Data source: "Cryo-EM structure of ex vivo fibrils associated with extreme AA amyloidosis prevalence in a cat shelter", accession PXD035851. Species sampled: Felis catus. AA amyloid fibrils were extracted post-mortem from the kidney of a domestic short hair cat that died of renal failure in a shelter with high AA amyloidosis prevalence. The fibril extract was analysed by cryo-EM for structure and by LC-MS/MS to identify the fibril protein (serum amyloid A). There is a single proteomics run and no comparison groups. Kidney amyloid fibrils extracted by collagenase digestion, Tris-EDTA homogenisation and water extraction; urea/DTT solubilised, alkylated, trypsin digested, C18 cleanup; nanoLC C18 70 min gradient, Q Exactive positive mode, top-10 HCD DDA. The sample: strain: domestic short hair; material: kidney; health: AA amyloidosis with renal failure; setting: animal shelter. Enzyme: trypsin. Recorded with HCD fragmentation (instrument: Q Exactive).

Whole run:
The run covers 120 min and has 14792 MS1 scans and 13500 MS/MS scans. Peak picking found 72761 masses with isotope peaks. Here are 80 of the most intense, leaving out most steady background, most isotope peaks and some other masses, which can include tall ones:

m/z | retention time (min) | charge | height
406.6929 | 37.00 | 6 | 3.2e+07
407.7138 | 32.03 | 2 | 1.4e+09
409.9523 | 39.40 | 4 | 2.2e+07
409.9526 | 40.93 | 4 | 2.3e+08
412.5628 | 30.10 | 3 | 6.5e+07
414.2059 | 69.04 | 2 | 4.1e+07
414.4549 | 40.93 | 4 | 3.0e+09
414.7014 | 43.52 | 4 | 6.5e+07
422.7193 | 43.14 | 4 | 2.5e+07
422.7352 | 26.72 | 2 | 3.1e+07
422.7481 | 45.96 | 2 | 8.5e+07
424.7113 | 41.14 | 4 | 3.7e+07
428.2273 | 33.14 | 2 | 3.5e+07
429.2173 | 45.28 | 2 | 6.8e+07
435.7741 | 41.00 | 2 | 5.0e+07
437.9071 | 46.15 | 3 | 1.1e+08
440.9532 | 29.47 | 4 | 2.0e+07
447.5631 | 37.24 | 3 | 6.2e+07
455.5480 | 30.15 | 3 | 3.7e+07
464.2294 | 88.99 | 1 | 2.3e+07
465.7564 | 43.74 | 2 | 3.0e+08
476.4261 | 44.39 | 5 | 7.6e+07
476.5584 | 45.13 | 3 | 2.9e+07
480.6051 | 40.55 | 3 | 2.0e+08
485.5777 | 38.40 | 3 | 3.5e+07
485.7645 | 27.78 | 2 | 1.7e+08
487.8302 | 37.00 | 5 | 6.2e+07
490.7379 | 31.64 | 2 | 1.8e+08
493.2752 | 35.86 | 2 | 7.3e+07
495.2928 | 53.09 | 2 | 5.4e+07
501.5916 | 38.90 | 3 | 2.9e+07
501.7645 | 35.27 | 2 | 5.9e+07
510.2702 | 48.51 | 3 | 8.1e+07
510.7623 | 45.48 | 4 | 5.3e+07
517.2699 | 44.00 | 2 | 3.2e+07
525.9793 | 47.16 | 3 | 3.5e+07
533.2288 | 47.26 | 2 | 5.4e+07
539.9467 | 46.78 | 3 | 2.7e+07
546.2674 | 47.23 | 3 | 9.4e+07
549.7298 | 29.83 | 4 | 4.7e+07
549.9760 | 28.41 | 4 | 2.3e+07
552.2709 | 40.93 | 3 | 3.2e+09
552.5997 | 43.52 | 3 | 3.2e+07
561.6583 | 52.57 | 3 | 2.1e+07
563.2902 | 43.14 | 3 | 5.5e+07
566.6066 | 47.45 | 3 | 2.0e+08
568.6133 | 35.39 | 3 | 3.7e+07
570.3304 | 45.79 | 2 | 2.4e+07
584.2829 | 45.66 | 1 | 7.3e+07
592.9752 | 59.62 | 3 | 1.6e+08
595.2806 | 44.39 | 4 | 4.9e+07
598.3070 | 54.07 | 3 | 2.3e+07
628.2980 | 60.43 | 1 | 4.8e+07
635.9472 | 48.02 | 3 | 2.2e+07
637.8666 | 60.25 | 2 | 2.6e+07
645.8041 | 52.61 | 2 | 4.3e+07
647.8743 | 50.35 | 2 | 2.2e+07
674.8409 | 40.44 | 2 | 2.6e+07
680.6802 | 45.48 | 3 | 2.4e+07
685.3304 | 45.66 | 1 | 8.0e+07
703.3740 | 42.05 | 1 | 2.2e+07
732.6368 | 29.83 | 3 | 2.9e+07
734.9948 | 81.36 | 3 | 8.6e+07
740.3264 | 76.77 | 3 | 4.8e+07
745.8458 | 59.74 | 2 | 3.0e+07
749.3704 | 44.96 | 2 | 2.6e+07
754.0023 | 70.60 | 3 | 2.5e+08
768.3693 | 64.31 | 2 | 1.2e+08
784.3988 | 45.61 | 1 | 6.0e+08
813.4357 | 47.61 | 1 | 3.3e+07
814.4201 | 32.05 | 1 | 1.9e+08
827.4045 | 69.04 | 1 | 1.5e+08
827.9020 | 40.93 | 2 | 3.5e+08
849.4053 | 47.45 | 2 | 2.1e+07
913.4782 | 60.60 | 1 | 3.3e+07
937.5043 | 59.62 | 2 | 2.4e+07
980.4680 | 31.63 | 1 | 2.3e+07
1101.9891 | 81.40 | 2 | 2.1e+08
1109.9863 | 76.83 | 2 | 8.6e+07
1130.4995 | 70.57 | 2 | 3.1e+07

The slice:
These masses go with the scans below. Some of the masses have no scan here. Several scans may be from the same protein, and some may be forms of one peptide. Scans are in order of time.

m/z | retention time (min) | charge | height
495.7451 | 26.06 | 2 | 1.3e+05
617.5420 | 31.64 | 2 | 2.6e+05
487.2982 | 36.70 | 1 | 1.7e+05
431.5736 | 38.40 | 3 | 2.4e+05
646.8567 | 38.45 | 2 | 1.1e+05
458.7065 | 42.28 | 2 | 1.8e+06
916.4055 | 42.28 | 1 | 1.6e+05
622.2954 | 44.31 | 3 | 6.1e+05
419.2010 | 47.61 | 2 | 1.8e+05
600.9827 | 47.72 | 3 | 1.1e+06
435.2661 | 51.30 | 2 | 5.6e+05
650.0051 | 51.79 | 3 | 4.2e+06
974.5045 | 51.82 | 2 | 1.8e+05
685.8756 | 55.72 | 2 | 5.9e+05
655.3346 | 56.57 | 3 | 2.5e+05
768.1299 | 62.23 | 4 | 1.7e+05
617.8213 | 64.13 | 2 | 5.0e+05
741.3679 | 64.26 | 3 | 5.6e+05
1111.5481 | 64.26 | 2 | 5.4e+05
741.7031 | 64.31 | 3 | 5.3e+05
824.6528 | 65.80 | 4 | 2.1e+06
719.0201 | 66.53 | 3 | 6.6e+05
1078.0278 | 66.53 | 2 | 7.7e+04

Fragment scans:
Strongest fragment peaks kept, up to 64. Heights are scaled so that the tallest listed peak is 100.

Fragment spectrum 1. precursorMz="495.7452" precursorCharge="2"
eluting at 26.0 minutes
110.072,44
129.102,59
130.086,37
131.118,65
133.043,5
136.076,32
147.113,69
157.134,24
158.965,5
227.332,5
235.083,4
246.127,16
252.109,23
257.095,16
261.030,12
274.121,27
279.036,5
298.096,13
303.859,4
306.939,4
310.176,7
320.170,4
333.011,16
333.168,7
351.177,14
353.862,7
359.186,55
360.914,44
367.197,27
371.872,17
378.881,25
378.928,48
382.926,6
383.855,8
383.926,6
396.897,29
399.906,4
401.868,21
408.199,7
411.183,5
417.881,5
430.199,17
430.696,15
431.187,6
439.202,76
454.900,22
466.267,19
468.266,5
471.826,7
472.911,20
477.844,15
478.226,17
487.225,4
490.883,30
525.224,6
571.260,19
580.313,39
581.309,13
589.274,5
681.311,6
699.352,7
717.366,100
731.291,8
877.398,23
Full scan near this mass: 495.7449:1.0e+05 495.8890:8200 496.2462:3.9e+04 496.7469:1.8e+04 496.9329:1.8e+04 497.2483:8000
Ion assignments: [(147.11, "y1"), (310.18, "y2"), (367.20, "y3"), (466.27, "y4"), (580.31, "y5"), (717.37, "y6"), (359.19, "y6^2+"), (877.40, "y7"), (439.20, "y7^2+"), (274.12, "b2"), (411.18, "b3"), (525.22, "b4"), (681.31, "b6"), (129.10, "y1-18"), (130.09, "y1-17"), (246.13, "a2"), (487.23, "parent-17^2+"), (252.11, "HN internal"), (298.10, "C[+57.0215]H internal"), (351.18, "HNV internal"), (408.20, "HNVG internal"), (110.07, "immonium H"), (133.04, "immonium C(cam)"), (136.08, "immonium Y")]
Candidate peptides:
- LC[+57.0215]HNVGYK, probability 99%
Source protein: Secreted frizzled-related protein 1 (SFRP1, A0ABI7XWQ5)

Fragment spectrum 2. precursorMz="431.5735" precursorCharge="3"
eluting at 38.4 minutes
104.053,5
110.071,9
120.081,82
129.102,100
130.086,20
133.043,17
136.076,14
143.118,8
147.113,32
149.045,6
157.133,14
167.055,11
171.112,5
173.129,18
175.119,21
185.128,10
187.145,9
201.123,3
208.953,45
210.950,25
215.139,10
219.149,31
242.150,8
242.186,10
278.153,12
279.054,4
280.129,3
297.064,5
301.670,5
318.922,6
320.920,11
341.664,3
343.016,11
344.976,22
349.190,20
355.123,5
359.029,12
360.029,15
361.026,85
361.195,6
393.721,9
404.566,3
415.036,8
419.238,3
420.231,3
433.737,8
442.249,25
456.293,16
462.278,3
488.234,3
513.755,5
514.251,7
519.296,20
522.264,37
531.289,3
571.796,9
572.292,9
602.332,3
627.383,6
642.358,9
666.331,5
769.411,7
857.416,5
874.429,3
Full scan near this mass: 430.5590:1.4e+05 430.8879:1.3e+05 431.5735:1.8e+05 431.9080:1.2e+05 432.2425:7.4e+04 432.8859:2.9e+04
Ion assignments: [(147.11, "y1"), (278.15, "y2"), (349.19, "y3"), (462.28, "y4"), (519.30, "y5"), (666.33, "y6"), (242.19, "b2"), (627.38, "b6"), (129.10, "y1-18"), (130.09, "y1-17"), (602.33, "y6-64"), (104.05, "immonium M")]
Candidate peptides:
- LKITGNM[+15.9949]GLAMK, probability 90%
Source protein: Sterol carrier protein 2 (SCP2, A0ABI7ZBT2)

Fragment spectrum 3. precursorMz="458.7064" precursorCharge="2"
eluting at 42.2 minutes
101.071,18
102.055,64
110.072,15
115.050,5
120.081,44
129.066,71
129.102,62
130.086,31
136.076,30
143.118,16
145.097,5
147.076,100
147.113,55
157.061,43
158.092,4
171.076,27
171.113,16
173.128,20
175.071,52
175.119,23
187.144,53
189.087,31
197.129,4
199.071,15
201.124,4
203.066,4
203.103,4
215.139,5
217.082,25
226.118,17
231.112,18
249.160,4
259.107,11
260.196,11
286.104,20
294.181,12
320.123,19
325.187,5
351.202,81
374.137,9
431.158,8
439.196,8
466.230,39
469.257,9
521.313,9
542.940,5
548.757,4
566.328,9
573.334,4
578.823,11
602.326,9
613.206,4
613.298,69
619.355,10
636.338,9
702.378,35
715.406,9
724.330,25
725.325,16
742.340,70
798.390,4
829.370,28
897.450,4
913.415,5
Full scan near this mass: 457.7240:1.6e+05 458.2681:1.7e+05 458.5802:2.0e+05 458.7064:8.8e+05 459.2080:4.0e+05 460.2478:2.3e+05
Ion assignments: [(147.11, "y1"), (294.18, "y2"), (351.20, "y3"), (466.23, "y4"), (613.30, "y5"), (742.34, "y6"), (829.37, "y7"), (175.07, "b2"), (129.10, "y1-18"), (130.09, "y1-17"), (724.33, "y6-18"), (157.06, "b2-18"), (286.10, "b3-18"), (147.08, "a2"), (189.09, "SE-28 internal"), (199.07, "SE-18 internal"), (217.08, "SE internal"), (320.12, "FDG internal"), (102.06, "immonium E"), (120.08, "immonium F")]
Candidate peptides:
- SSEFDGFK, probability 99%
Source protein: Sterol carrier protein 2 (SCP2, A0ABI7ZBT2)

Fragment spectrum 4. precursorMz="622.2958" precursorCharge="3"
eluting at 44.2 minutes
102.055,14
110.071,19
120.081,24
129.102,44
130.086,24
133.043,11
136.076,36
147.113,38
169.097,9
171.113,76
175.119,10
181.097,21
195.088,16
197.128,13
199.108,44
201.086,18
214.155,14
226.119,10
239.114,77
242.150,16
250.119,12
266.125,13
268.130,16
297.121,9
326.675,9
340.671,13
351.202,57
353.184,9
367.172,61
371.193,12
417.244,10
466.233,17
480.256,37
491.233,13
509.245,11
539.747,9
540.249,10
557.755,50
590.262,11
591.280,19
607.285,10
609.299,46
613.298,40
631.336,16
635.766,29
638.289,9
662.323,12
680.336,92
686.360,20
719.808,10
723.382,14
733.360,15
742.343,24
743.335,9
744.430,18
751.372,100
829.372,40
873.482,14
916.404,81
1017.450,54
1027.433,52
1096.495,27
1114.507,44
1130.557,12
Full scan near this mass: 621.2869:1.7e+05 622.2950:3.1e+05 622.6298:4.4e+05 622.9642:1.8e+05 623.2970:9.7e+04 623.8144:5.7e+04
Compared with scan 3, the neutral mass is about 948.47 Da heavier. The peaks in common include that scan's y1, y3, y4, y5, y6 and y7.
Ion assignments: [(147.11, "y1"), (351.20, "y3"), (466.23, "y4"), (613.30, "y5"), (742.34, "y6"), (829.37, "y7"), (916.40, "y8"), (1017.45, "y9"), (1114.51, "y10"), (557.76, "y10^2+"), (239.11, "b2"), (367.17, "b3"), (480.26, "b4"), (609.30, "b5"), (680.34, "b6"), (340.67, "b6^2+"), (751.37, "b7"), (129.10, "y1-18"), (130.09, "y1-17"), (1096.50, "y10-18"), (662.32, "b6-18"), (733.36, "b7-18"), (723.38, "a7"), (169.10, "AP internal"), (171.11, "PT-28 internal"), (181.10, "PT-18 internal"), (199.11, "PT internal"), (201.09, "EA internal"), (214.16, "QI-28 internal"), (242.15, "QI internal"), (266.13, "HQ internal"), (353.18, "QIE-18 internal"), (371.19, "QIE internal"), (102.06, "immonium E"), (110.07, "immonium H"), (120.08, "immonium F")]
Candidate peptides:
- THQIEAAPTSSEFDGFK, probability 99%
Source protein: Sterol carrier protein 2 (SCP2, A0ABI7ZBT2)

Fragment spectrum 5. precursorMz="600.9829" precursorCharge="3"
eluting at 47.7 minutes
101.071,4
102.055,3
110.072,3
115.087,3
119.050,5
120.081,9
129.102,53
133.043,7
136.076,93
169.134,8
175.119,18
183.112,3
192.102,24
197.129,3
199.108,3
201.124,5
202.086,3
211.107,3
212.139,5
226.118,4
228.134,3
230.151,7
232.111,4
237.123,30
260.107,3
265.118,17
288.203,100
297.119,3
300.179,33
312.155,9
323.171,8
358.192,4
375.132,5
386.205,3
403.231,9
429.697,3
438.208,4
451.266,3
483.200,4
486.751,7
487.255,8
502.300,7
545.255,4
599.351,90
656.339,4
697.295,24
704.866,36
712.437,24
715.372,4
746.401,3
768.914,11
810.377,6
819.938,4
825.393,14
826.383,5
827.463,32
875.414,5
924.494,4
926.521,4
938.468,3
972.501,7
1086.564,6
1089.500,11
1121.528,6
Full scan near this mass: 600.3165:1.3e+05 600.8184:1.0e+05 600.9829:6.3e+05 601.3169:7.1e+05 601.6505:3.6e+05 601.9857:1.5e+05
Ion assignments: [(175.12, "y1"), (288.20, "y2"), (403.23, "y3"), (502.30, "y4"), (599.35, "y5"), (300.18, "y5^2+"), (712.44, "y6"), (827.46, "y7"), (926.52, "y8"), (1086.56, "y9"), (656.34, "y11^2+"), (704.87, "y12^2+"), (768.91, "y13^2+"), (265.12, "b2"), (715.37, "b6"), (358.19, "b6^2+"), (875.41, "b7"), (438.21, "b7^2+"), (1089.50, "b9"), (545.26, "b9^2+"), (386.21, "y3-17"), (429.70, "b7-17^2+"), (237.12, "a2"), (169.13, "PV-28 internal"), (197.13, "PV internal"), (212.14, "TK-18 internal"), (226.12, "PQ internal"), (230.15, "TK internal"), (232.11, "C[+57.0215]V-28 internal"), (260.11, "C[+57.0215]V internal"), (312.16, "PVD internal"), (323.17, "PPQ internal"), (375.13, "C[+57.0215]VD internal"), (451.27, "KPPQ internal"), (483.20, "PPQC[+57.0215] internal"), (697.30, "PPQC[+57.0215]VD internal"), (101.07, "immonium Q"), (133.04, "immonium C(cam)"), (136.08, "immonium Y")]
Candidate peptides:
- YTKPPQC[+57.0215]VDIPVDLR, probability 99%
Source protein: Secreted frizzled-related protein 1 (SFRP1, A0ABI7XWQ5)

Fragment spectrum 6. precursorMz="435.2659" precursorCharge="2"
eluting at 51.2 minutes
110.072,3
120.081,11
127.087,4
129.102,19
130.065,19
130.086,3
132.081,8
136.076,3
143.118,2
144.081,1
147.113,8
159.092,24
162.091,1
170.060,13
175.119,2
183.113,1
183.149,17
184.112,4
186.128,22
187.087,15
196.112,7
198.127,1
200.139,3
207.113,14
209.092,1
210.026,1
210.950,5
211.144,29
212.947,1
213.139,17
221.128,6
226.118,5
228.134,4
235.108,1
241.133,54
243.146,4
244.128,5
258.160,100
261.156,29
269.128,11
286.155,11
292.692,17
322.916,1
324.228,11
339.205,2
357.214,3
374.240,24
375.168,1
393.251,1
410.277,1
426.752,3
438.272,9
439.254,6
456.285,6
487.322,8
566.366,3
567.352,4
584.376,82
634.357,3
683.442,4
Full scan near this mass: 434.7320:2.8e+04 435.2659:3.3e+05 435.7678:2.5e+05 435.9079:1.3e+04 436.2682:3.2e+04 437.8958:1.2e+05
Ion assignments: [(147.11, "y1"), (261.16, "y2"), (374.24, "y3"), (487.32, "y4"), (584.38, "y5"), (292.69, "y5^2+"), (683.44, "y6"), (286.16, "b2"), (129.10, "y1-18"), (130.09, "y1-17"), (243.15, "y2-18"), (244.13, "y2-17"), (357.21, "y3-17"), (567.35, "y5-17"), (258.16, "a2"), (426.75, "parent-17^2+"), (183.15, "PL-28 internal"), (200.14, "LN-28 internal"), (211.14, "PL internal"), (228.13, "LN internal"), (324.23, "PLL internal"), (438.27, "PLLN internal"), (159.09, "immonium W")]
Candidate peptides:
- WVPLLNK, probability 99%
Source protein: Secreted frizzled-related protein 1 (SFRP1, A0ABI7XWQ5)

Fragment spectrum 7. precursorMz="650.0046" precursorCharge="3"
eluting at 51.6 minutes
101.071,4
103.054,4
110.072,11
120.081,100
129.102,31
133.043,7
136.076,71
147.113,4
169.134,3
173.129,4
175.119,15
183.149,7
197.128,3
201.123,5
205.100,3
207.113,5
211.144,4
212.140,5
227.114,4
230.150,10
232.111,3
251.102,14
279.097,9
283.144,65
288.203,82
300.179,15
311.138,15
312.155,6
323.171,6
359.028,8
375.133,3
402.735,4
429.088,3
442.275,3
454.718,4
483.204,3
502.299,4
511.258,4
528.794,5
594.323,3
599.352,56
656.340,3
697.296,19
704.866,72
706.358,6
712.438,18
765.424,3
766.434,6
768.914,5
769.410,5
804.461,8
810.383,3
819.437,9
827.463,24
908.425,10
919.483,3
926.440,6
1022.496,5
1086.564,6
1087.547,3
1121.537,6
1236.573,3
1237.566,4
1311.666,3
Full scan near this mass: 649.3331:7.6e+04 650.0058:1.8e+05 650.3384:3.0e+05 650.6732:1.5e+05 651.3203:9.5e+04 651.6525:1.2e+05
Against scan 5, the neutral mass is about 147.07 Da heavier. The peaks in common include scan 5's y5, y5^2+, y6, y7, y9, y11^2+, y12^2+ and y13^2+. Shifted by that mass: scan 5's b9 to 1236.57 (b10 here).
Ion assignments: [(175.12, "y1"), (288.20, "y2"), (502.30, "y4"), (599.35, "y5"), (300.18, "y5^2+"), (712.44, "y6"), (827.46, "y7"), (1086.56, "y9"), (1311.67, "y11"), (656.34, "y11^2+"), (704.87, "y12^2+"), (768.91, "y13^2+"), (819.44, "y14^2+"), (311.14, "b2"), (1121.54, "b9"), (1236.57, "b10"), (283.14, "a2"), (169.13, "PV-28 internal"), (183.15, "IP-28 internal"), (197.13, "PV internal"), (211.14, "IP internal"), (212.14, "TK-18 internal"), (230.15, "TK internal"), (312.16, "PVD internal"), (323.17, "PPQ internal"), (375.13, "C[+57.0215]VD internal"), (483.20, "PPQC[+57.0215] internal"), (697.30, "PPQC[+57.0215]VD internal"), (101.07, "immonium Q"), (120.08, "immonium F"), (133.04, "immonium C(cam)"), (136.08, "immonium Y"), (769.41, "y13^2+ isotope"), (1237.57, "b10 isotope")]
Candidate peptides:
- FYTKPPQC[+57.0215]VDIPVDLR, probability 99%
Source protein: Secreted frizzled-related protein 1 (SFRP1, A0ABI7XWQ5)

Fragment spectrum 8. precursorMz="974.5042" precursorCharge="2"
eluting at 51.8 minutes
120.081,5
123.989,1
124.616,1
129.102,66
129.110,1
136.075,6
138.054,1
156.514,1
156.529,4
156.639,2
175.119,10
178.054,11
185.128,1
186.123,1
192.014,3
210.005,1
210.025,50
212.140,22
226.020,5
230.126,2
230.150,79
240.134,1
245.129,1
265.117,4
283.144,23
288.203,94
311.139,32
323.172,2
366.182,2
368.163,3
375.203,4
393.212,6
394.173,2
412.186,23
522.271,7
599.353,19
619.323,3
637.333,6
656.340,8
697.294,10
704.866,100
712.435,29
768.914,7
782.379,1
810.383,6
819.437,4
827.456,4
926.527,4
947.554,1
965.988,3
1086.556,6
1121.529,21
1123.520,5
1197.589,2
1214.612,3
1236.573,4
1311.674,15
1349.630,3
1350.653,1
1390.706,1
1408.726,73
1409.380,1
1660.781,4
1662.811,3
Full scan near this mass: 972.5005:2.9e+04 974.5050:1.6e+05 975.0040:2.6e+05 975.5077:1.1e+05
Same neutral mass as scan 7, in a different charge state and at about the same time. The peaks in common include scan 7's y6, y7, y9, y11, y11^2+, y12^2+, y13^2+ and y14^2+.
Ion assignments: [(175.12, "y1"), (288.20, "y2"), (599.35, "y5"), (712.44, "y6"), (827.46, "y7"), (926.53, "y8"), (1086.56, "y9"), (1214.61, "y10"), (1311.67, "y11"), (656.34, "y11^2+"), (1408.73, "y12"), (704.87, "y12^2+"), (768.91, "y13^2+"), (819.44, "y14^2+"), (311.14, "b2"), (412.19, "b3"), (637.33, "b5"), (1236.57, "b10"), (1197.59, "y10-17"), (1390.71, "y12-18"), (394.17, "b3-18"), (522.27, "b4-18"), (619.32, "b5-18"), (283.14, "a2"), (965.99, "parent-17^2+"), (212.14, "TK-18 internal"), (230.15, "TK internal"), (265.12, "YT internal"), (323.17, "PPQ internal"), (375.20, "YTK-18 internal"), (393.21, "YTK internal"), (697.29, "PPQC[+57.0215]VD internal"), (120.08, "immonium F"), (136.08, "immonium Y")]
Candidate peptides:
- FYTKPPQC[+57.0215]VDIPVDLR, probability 99%
Source protein: Secreted frizzled-related protein 1 (SFRP1, A0ABI7XWQ5)

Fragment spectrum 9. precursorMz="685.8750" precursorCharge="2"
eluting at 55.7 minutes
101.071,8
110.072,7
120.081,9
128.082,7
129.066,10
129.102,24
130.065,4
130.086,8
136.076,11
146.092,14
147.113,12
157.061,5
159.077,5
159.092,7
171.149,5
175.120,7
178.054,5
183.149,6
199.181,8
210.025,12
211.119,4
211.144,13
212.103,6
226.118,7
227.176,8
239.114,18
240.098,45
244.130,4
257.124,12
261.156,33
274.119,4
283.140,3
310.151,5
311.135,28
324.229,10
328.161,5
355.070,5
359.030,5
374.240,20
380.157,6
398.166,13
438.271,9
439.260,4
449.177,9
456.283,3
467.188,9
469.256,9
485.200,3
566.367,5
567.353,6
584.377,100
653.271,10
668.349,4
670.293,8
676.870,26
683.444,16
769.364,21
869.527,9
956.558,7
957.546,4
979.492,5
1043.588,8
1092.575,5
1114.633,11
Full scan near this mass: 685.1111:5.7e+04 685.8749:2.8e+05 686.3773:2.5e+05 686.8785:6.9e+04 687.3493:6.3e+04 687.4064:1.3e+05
Against scan 6, the neutral mass is about 501.22 Da heavier. The peaks in common include that scan's y1, y2, y3, y5 and y6.
Ion assignments: [(147.11, "y1"), (261.16, "y2"), (374.24, "y3"), (584.38, "y5"), (683.44, "y6"), (869.53, "y7"), (956.56, "y8"), (1043.59, "y9"), (1114.63, "y10"), (257.12, "b2"), (328.16, "b3"), (129.10, "y1-18"), (130.09, "y1-17"), (244.13, "y2-17"), (567.35, "y5-17"), (239.11, "b2-18"), (240.10, "b2-17"), (310.15, "b3-18"), (311.14, "b3-17"), (398.17, "b4-17"), (485.20, "b5-17"), (670.29, "b6-18"), (769.36, "b7-18"), (979.49, "b9-18"), (1092.58, "b10-18"), (101.07, "a1"), (676.87, "parent-18^2+"), (159.08, "AS internal"), (183.15, "PL-28 internal"), (199.18, "LL-28 internal"), (211.14, "PL internal"), (227.18, "LL internal"), (274.12, "SW internal"), (324.23, "PLL internal"), (438.27, "PLLN internal"), (159.09, "immonium W")]
Candidate peptides:
- QQASSWVPLLNK, probability 99%
Source protein: Secreted frizzled-related protein 1 (SFRP1, A0ABI7XWQ5)

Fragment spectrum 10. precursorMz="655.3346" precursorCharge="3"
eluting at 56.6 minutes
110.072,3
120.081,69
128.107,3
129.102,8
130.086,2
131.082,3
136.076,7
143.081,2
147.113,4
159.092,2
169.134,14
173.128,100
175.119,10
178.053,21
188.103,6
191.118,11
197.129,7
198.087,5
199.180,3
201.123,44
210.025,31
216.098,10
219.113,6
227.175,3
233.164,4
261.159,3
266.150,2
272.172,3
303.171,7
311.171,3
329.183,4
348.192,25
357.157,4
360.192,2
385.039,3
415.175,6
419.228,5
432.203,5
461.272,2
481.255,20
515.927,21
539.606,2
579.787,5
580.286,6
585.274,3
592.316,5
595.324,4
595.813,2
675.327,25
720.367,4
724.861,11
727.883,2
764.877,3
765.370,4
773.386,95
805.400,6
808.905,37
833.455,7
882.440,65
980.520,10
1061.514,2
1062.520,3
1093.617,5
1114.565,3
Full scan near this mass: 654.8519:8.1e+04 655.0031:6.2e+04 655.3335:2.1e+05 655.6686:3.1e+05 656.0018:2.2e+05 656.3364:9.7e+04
Ion assignments: [(175.12, "y1"), (432.20, "y3"), (805.40, "y6"), (481.26, "y7^2+"), (675.33, "y10^2+"), (724.86, "y11^2+"), (773.39, "y12^2+"), (808.91, "y13^2+"), (539.61, "y13^3+"), (882.44, "y14^2+"), (201.12, "b2"), (348.19, "b3"), (419.23, "b4"), (415.18, "y3-17"), (764.88, "y12-17^2+"), (173.13, "a2"), (169.13, "PV-28 internal"), (191.12, "FA-28 internal"), (197.13, "PV internal"), (219.11, "FA internal"), (233.16, "LF-28 internal"), (261.16, "LF internal"), (357.16, "PVC[+57.0215] internal"), (585.27, "PVC[+57.0215]LD internal"), (120.08, "immonium F"), (136.08, "immonium Y")]
Candidate peptides:
- SLFAPVC[+57.0215]LDRPIYPC[+57.0215]R, probability 99%
Source protein: Secreted frizzled-related protein 1 (SFRP1, A0ABI7XWQ5)

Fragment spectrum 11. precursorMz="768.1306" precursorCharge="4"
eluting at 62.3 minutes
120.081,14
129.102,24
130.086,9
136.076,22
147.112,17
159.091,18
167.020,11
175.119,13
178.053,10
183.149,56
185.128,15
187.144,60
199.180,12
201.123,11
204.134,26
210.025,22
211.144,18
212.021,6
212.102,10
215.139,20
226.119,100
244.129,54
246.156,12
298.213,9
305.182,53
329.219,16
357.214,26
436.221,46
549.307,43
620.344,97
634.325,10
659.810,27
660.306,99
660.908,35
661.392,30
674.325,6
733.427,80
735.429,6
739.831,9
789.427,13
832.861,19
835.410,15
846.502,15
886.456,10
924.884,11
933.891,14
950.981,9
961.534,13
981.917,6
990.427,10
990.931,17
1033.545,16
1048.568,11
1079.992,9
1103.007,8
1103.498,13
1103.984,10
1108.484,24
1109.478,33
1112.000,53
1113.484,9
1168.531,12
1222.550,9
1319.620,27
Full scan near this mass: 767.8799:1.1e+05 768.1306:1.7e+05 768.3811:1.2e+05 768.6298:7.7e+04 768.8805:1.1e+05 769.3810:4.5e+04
Ion assignments: [(147.11, "y1"), (204.13, "y2"), (305.18, "y3"), (436.22, "y4"), (549.31, "y5"), (620.34, "y6"), (733.43, "y7"), (846.50, "y8"), (961.53, "y9"), (1048.57, "y10"), (244.13, "b3"), (357.21, "b4"), (1112.00, "b21^2+"), (1168.53, "b22^2+"), (129.10, "y1-18"), (130.09, "y1-17"), (226.12, "b3-18"), (835.41, "b16-18^2+"), (1103.01, "b21-18^2+"), (1103.50, "b21-17^2+"), (329.22, "a4"), (183.15, "LP-28 internal"), (185.13, "LA internal"), (187.14, "TI-28 internal"), (211.14, "LP internal"), (212.10, "PN internal"), (215.14, "TI internal"), (298.21, "LLA internal")]
Candidate peptides:
- GSVLPNSDKKADC[+57.0215]TITM[+15.9949]ADSDLLALMTGK picked at isotope +1, probability 75%
- GSVLP[+15.9949]NSDKKADC[+57.0215]TITMADSDLLALMTGK picked at isotope +1, probability 15%
These differ only in where the modification sits.
Source protein: Sterol carrier protein 2 (SCP2, A0ABI7ZBT2)

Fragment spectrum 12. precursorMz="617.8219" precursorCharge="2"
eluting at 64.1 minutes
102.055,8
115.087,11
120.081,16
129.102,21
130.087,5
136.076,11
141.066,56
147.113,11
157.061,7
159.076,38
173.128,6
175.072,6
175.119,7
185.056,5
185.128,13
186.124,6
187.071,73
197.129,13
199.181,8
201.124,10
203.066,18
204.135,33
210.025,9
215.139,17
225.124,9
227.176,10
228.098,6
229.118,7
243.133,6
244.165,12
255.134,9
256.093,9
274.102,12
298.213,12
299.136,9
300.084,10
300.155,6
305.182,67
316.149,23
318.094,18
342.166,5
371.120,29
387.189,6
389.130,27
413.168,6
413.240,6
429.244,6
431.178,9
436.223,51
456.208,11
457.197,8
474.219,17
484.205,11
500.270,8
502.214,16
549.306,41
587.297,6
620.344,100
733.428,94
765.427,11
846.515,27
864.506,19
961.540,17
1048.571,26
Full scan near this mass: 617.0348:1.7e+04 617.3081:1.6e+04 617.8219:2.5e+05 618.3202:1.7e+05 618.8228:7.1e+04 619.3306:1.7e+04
Ion assignments: [(147.11, "y1"), (204.14, "y2"), (305.18, "y3"), (436.22, "y4"), (549.31, "y5"), (620.34, "y6"), (733.43, "y7"), (846.52, "y8"), (961.54, "y9"), (1048.57, "y10"), (187.07, "b2"), (274.10, "b3"), (389.13, "b4"), (502.21, "b5"), (129.10, "y1-18"), (130.09, "y1-17"), (186.12, "y2-18"), (256.09, "b3-18"), (371.12, "b4-18"), (484.21, "b5-18"), (159.08, "a2"), (474.22, "a5"), (175.07, "DS-28 internal"), (185.06, "DS-18 internal"), (185.13, "LA internal"), (199.18, "LL-28 internal"), (201.12, "DL-28 internal"), (203.07, "DS internal"), (227.18, "LL internal"), (229.12, "DL internal"), (298.21, "LLA internal"), (300.08, "DSD-18 internal"), (316.15, "SDL internal"), (318.09, "DSD internal"), (413.24, "DLLA internal"), (431.18, "DSDL internal")]
Candidate peptides:
- ADSDLLALMTGK, probability 99%
Source protein: Sterol carrier protein 2 (SCP2, A0ABI7ZBT2)

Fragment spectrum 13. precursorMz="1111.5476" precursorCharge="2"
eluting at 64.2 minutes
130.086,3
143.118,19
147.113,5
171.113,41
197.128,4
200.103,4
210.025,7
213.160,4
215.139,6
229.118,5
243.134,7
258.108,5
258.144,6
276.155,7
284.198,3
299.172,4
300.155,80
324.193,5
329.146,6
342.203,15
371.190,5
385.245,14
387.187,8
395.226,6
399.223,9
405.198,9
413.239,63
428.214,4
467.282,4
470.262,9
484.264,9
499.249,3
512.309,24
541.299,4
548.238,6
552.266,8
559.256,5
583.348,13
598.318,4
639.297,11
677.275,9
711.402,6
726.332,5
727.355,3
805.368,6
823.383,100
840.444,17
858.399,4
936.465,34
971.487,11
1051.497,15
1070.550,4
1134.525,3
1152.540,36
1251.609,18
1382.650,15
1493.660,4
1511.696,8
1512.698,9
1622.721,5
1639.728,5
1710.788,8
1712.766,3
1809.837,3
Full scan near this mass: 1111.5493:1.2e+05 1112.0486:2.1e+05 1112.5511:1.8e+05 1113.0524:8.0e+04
Ion assignments: [(147.11, "y1"), (276.16, "y2"), (405.20, "y3"), (552.27, "y4"), (639.30, "y5"), (726.33, "y6"), (823.38, "y7"), (936.47, "y8"), (1051.50, "y9"), (1152.54, "y10"), (1251.61, "y11"), (1382.65, "y12"), (1511.70, "y13"), (1710.79, "y15"), (171.11, "b2"), (300.16, "b3"), (413.24, "b4"), (512.31, "b5"), (583.35, "b6"), (711.40, "b7"), (840.44, "b8"), (971.49, "b9"), (1070.55, "b10"), (130.09, "y1-17"), (258.14, "y2-18"), (387.19, "y3-18"), (805.37, "y7-18"), (1134.53, "y10-18"), (1622.72, "y14-17"), (395.23, "b4-18"), (143.12, "a2"), (385.25, "a4"), (200.10, "AQ internal"), (213.16, "IV internal"), (215.14, "EI-28 internal"), (229.12, "VE internal"), (243.13, "EI internal"), (258.11, "QE internal"), (284.20, "IVA internal"), (299.17, "VAQ internal"), (324.19, "VEI-18 internal"), (329.15, "AQE internal"), (342.20, "VEI internal"), (428.21, "VAQE internal"), (548.24, "PSSFE internal"), (677.28, "PSSFEE internal"), (1512.70, "y13 isotope")]
Candidate peptides:
- AVEIVAQEMVTDLPSSFEEK, probability 99%
Source protein: Sterol carrier protein 2 (SCP2, A0ABI7ZBT2)

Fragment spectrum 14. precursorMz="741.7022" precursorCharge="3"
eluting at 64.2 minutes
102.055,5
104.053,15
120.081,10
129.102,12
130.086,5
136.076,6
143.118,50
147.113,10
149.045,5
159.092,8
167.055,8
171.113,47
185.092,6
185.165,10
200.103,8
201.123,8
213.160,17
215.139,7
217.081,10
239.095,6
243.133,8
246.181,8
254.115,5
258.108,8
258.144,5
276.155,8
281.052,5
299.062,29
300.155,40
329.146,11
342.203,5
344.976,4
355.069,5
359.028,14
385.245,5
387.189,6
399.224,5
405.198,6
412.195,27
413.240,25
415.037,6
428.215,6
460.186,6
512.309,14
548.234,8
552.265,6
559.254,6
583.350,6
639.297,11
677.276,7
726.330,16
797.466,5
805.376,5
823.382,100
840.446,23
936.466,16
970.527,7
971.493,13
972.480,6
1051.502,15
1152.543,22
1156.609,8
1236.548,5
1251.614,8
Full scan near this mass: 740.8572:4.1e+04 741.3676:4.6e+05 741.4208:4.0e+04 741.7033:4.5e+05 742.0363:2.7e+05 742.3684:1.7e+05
Ion assignments: [(147.11, "y1"), (276.16, "y2"), (405.20, "y3"), (552.27, "y4"), (639.30, "y5"), (726.33, "y6"), (823.38, "y7"), (412.20, "y7^2+"), (936.47, "y8"), (1051.50, "y9"), (1152.54, "y10"), (1251.61, "y11"), (171.11, "b2"), (300.16, "b3"), (413.24, "b4"), (512.31, "b5"), (583.35, "b6"), (840.45, "b8"), (971.49, "b9"), (129.10, "y1-18"), (130.09, "y1-17"), (258.14, "y2-18"), (387.19, "y3-18"), (805.38, "y7-18"), (143.12, "a2"), (385.25, "a4"), (185.09, "PS internal"), (185.17, "IV-28 internal"), (200.10, "AQ internal"), (201.12, "VT internal"), (213.16, "IV internal"), (215.14, "EI-28 internal"), (217.08, "TD internal"), (243.13, "EI internal"), (258.11, "QE internal"), (329.15, "AQE internal"), (342.20, "VEI internal"), (428.22, "VAQE internal"), (460.19, "AQEM internal"), (548.23, "PSSFE internal"), (677.28, "PSSFEE internal"), (102.06, "immonium E"), (104.05, "immonium M"), (120.08, "immonium F")]
Candidate peptides:
- AVEIVAQEMVTDLPSSFEEK picked at isotope +1, probability 99%
Source protein: Sterol carrier protein 2 (SCP2, A0ABI7ZBT2)

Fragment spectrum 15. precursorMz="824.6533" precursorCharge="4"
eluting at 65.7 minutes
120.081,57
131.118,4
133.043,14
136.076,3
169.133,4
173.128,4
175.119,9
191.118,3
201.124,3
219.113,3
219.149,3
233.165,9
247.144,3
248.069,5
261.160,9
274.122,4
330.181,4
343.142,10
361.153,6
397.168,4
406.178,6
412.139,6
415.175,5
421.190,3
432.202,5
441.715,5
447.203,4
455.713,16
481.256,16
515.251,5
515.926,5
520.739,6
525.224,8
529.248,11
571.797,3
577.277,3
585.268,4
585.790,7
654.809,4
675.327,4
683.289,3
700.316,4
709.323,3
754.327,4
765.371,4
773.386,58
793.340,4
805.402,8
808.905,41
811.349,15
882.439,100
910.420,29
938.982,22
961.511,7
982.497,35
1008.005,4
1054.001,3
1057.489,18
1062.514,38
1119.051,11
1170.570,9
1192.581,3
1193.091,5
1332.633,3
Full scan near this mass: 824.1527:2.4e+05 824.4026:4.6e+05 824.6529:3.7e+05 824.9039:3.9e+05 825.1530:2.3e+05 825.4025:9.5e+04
Ion assignments: [(175.12, "y1"), (432.20, "y3"), (805.40, "y6"), (961.51, "y7"), (481.26, "y7^2+"), (675.33, "y10^2+"), (773.39, "y12^2+"), (515.93, "y12^3+"), (808.91, "y13^2+"), (882.44, "y14^2+"), (938.98, "y15^2+"), (982.50, "y16^2+"), (1062.51, "y17^2+"), (1119.05, "y18^2+"), (1192.58, "y19^2+"), (412.14, "b3"), (525.22, "b4"), (683.29, "b6"), (811.35, "b7"), (406.18, "b7^2+"), (910.42, "b8"), (455.71, "b8^2+"), (1057.49, "b9"), (529.25, "b9^2+"), (1170.57, "b10"), (585.79, "b10^2+"), (709.32, "b12^2+"), (415.18, "y3-17"), (1054.00, "y17-17^2+"), (793.34, "b7-18"), (447.20, "b8-17^2+"), (520.74, "b9-17^2+"), (577.28, "b10-17^2+"), (700.32, "b12-18^2+"), (173.13, "SL-28 internal"), (191.12, "FA-28 internal"), (201.12, "SL internal"), (219.11, "FA internal"), (219.15, "VF-28 internal"), (233.17, "FL-28 internal"), (247.14, "VF internal"), (248.07, "C[+57.0215]S internal"), (261.16, "FL internal"), (274.12, "LC[+57.0215] internal"), (343.14, "LC[+57.0215]S-18 internal"), (361.15, "LC[+57.0215]S internal"), (421.19, "FLC[+57.0215] internal"), (585.27, "PVC[+57.0215]LD internal"), (120.08, "immonium F"), (133.04, "immonium C(cam)"), (136.08, "immonium Y"), (1193.09, "y19^2+ isotope")]
Candidate peptides:
- NC[+57.0215]HIGTQVFLC[+57.0215]SLFAPVC[+57.0215]LDRPIYPC[+57.0215]R picked at isotope +2, probability 99%
Source protein: Secreted frizzled-related protein 1 (SFRP1, A0ABI7XWQ5)

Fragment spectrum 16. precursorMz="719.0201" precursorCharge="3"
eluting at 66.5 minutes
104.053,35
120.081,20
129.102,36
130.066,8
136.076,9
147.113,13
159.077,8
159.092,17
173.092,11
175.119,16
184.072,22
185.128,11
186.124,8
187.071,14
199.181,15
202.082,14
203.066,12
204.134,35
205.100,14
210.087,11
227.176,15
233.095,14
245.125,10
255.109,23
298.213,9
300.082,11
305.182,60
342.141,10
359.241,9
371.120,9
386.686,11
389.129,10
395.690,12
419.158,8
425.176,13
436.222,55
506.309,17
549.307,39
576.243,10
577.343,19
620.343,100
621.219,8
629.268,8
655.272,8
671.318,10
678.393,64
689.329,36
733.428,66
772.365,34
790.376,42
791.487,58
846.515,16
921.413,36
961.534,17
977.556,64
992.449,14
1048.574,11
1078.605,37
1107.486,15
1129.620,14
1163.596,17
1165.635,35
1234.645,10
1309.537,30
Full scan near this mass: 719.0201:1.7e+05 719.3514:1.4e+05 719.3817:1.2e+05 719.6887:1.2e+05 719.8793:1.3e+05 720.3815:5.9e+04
Compared with scan 12, this peptide measures about 920.41 Da heavier. Recurring here: that scan's y3, y4, y5, y6, y7, y8, y9 and y10. Moved by the same mass: scan 12's b2 to 1107.49 (b10 here), b4 to 1309.54 (b12 here).
Ion assignments: [(147.11, "y1"), (204.13, "y2"), (305.18, "y3"), (436.22, "y4"), (549.31, "y5"), (620.34, "y6"), (733.43, "y7"), (846.52, "y8"), (961.53, "y9"), (1048.57, "y10"), (1163.60, "y11"), (1234.65, "y12"), (576.24, "b5"), (689.33, "b6"), (790.38, "b7"), (395.69, "b7^2+"), (921.41, "b8"), (992.45, "b9"), (1107.49, "b10"), (1309.54, "b12"), (655.27, "b12^2+"), (129.10, "y1-18"), (186.12, "y2-18"), (671.32, "b6-18"), (772.37, "b7-18"), (386.69, "b7-18^2+"), (159.08, "TG internal"), (185.13, "LA internal"), (187.07, "AD internal"), (199.18, "LL-28 internal"), (203.07, "DS internal"), (205.10, "TM-28 internal"), (227.18, "LL internal"), (233.10, "TM internal"), (298.21, "LLA internal"), (389.13, "ADSD internal"), (419.16, "TMAD internal"), (104.05, "immonium M")]
Candidate peptides:
- KADC[+57.0215]TITMADSDLLALMTGK, probability 99%
Source protein: Sterol carrier protein 2 (SCP2, A0ABI7ZBT2)

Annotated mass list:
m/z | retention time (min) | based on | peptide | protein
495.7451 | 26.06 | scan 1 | LC[+57.0215]HNVGYK | SFRP1
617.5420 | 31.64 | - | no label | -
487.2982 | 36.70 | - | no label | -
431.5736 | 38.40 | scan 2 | LKITGNM[+15.9949]GLAMK | SCP2
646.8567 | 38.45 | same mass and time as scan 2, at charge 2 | LKITGNM[+15.9949]GLAMK | SCP2
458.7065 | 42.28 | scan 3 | SSEFDGFK | SCP2
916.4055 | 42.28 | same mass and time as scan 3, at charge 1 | SSEFDGFK | SCP2
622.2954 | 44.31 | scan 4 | THQIEAAPTSSEFDGFK | SCP2
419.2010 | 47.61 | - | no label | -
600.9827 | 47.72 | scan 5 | YTKPPQC[+57.0215]VDIPVDLR | SFRP1
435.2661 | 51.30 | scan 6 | WVPLLNK | SFRP1
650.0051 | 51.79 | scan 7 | FYTKPPQC[+57.0215]VDIPVDLR | SFRP1
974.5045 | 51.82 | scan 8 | FYTKPPQC[+57.0215]VDIPVDLR | SFRP1
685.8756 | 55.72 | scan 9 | QQASSWVPLLNK | SFRP1
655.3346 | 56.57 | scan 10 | SLFAPVC[+57.0215]LDRPIYPC[+57.0215]R | SFRP1
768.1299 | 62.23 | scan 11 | GSVLPNSDKKADC[+57.0215]TITM[+15.9949]ADSDLLALMTGK picked at isotope +1 (site uncertain) | SCP2
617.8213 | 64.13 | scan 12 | ADSDLLALMTGK | SCP2
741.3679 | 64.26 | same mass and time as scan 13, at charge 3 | AVEIVAQEMVTDLPSSFEEK | SCP2
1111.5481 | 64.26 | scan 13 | AVEIVAQEMVTDLPSSFEEK | SCP2
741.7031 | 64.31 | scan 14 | AVEIVAQEMVTDLPSSFEEK picked at isotope +1 | SCP2
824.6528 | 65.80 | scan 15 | NC[+57.0215]HIGTQVFLC[+57.0215]SLFAPVC[+57.0215]LDRPIYPC[+57.0215]R picked at isotope +2 | SFRP1
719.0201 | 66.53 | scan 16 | KADC[+57.0215]TITMADSDLLALMTGK | SCP2
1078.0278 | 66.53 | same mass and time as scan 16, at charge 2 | KADC[+57.0215]TITMADSDLLALMTGK | SCP2

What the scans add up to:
- Scans 1, 5, 6, 7, 8, 9, 10 and 15: 7 peptides of Secreted frizzled-related protein 1 (SFRP1, A0ABI7XWQ5). These scans cover residues 51-74 and 92-130 of its 314 residues.
- Scans 2, 3, 4, 11, 12, 13, 14 and 16: 7 peptides of Sterol carrier protein 2 (SCP2, A0ABI7ZBT2). These scans cover residues 269-288, 431-447, 498-526 and 538-549 of its 562 residues.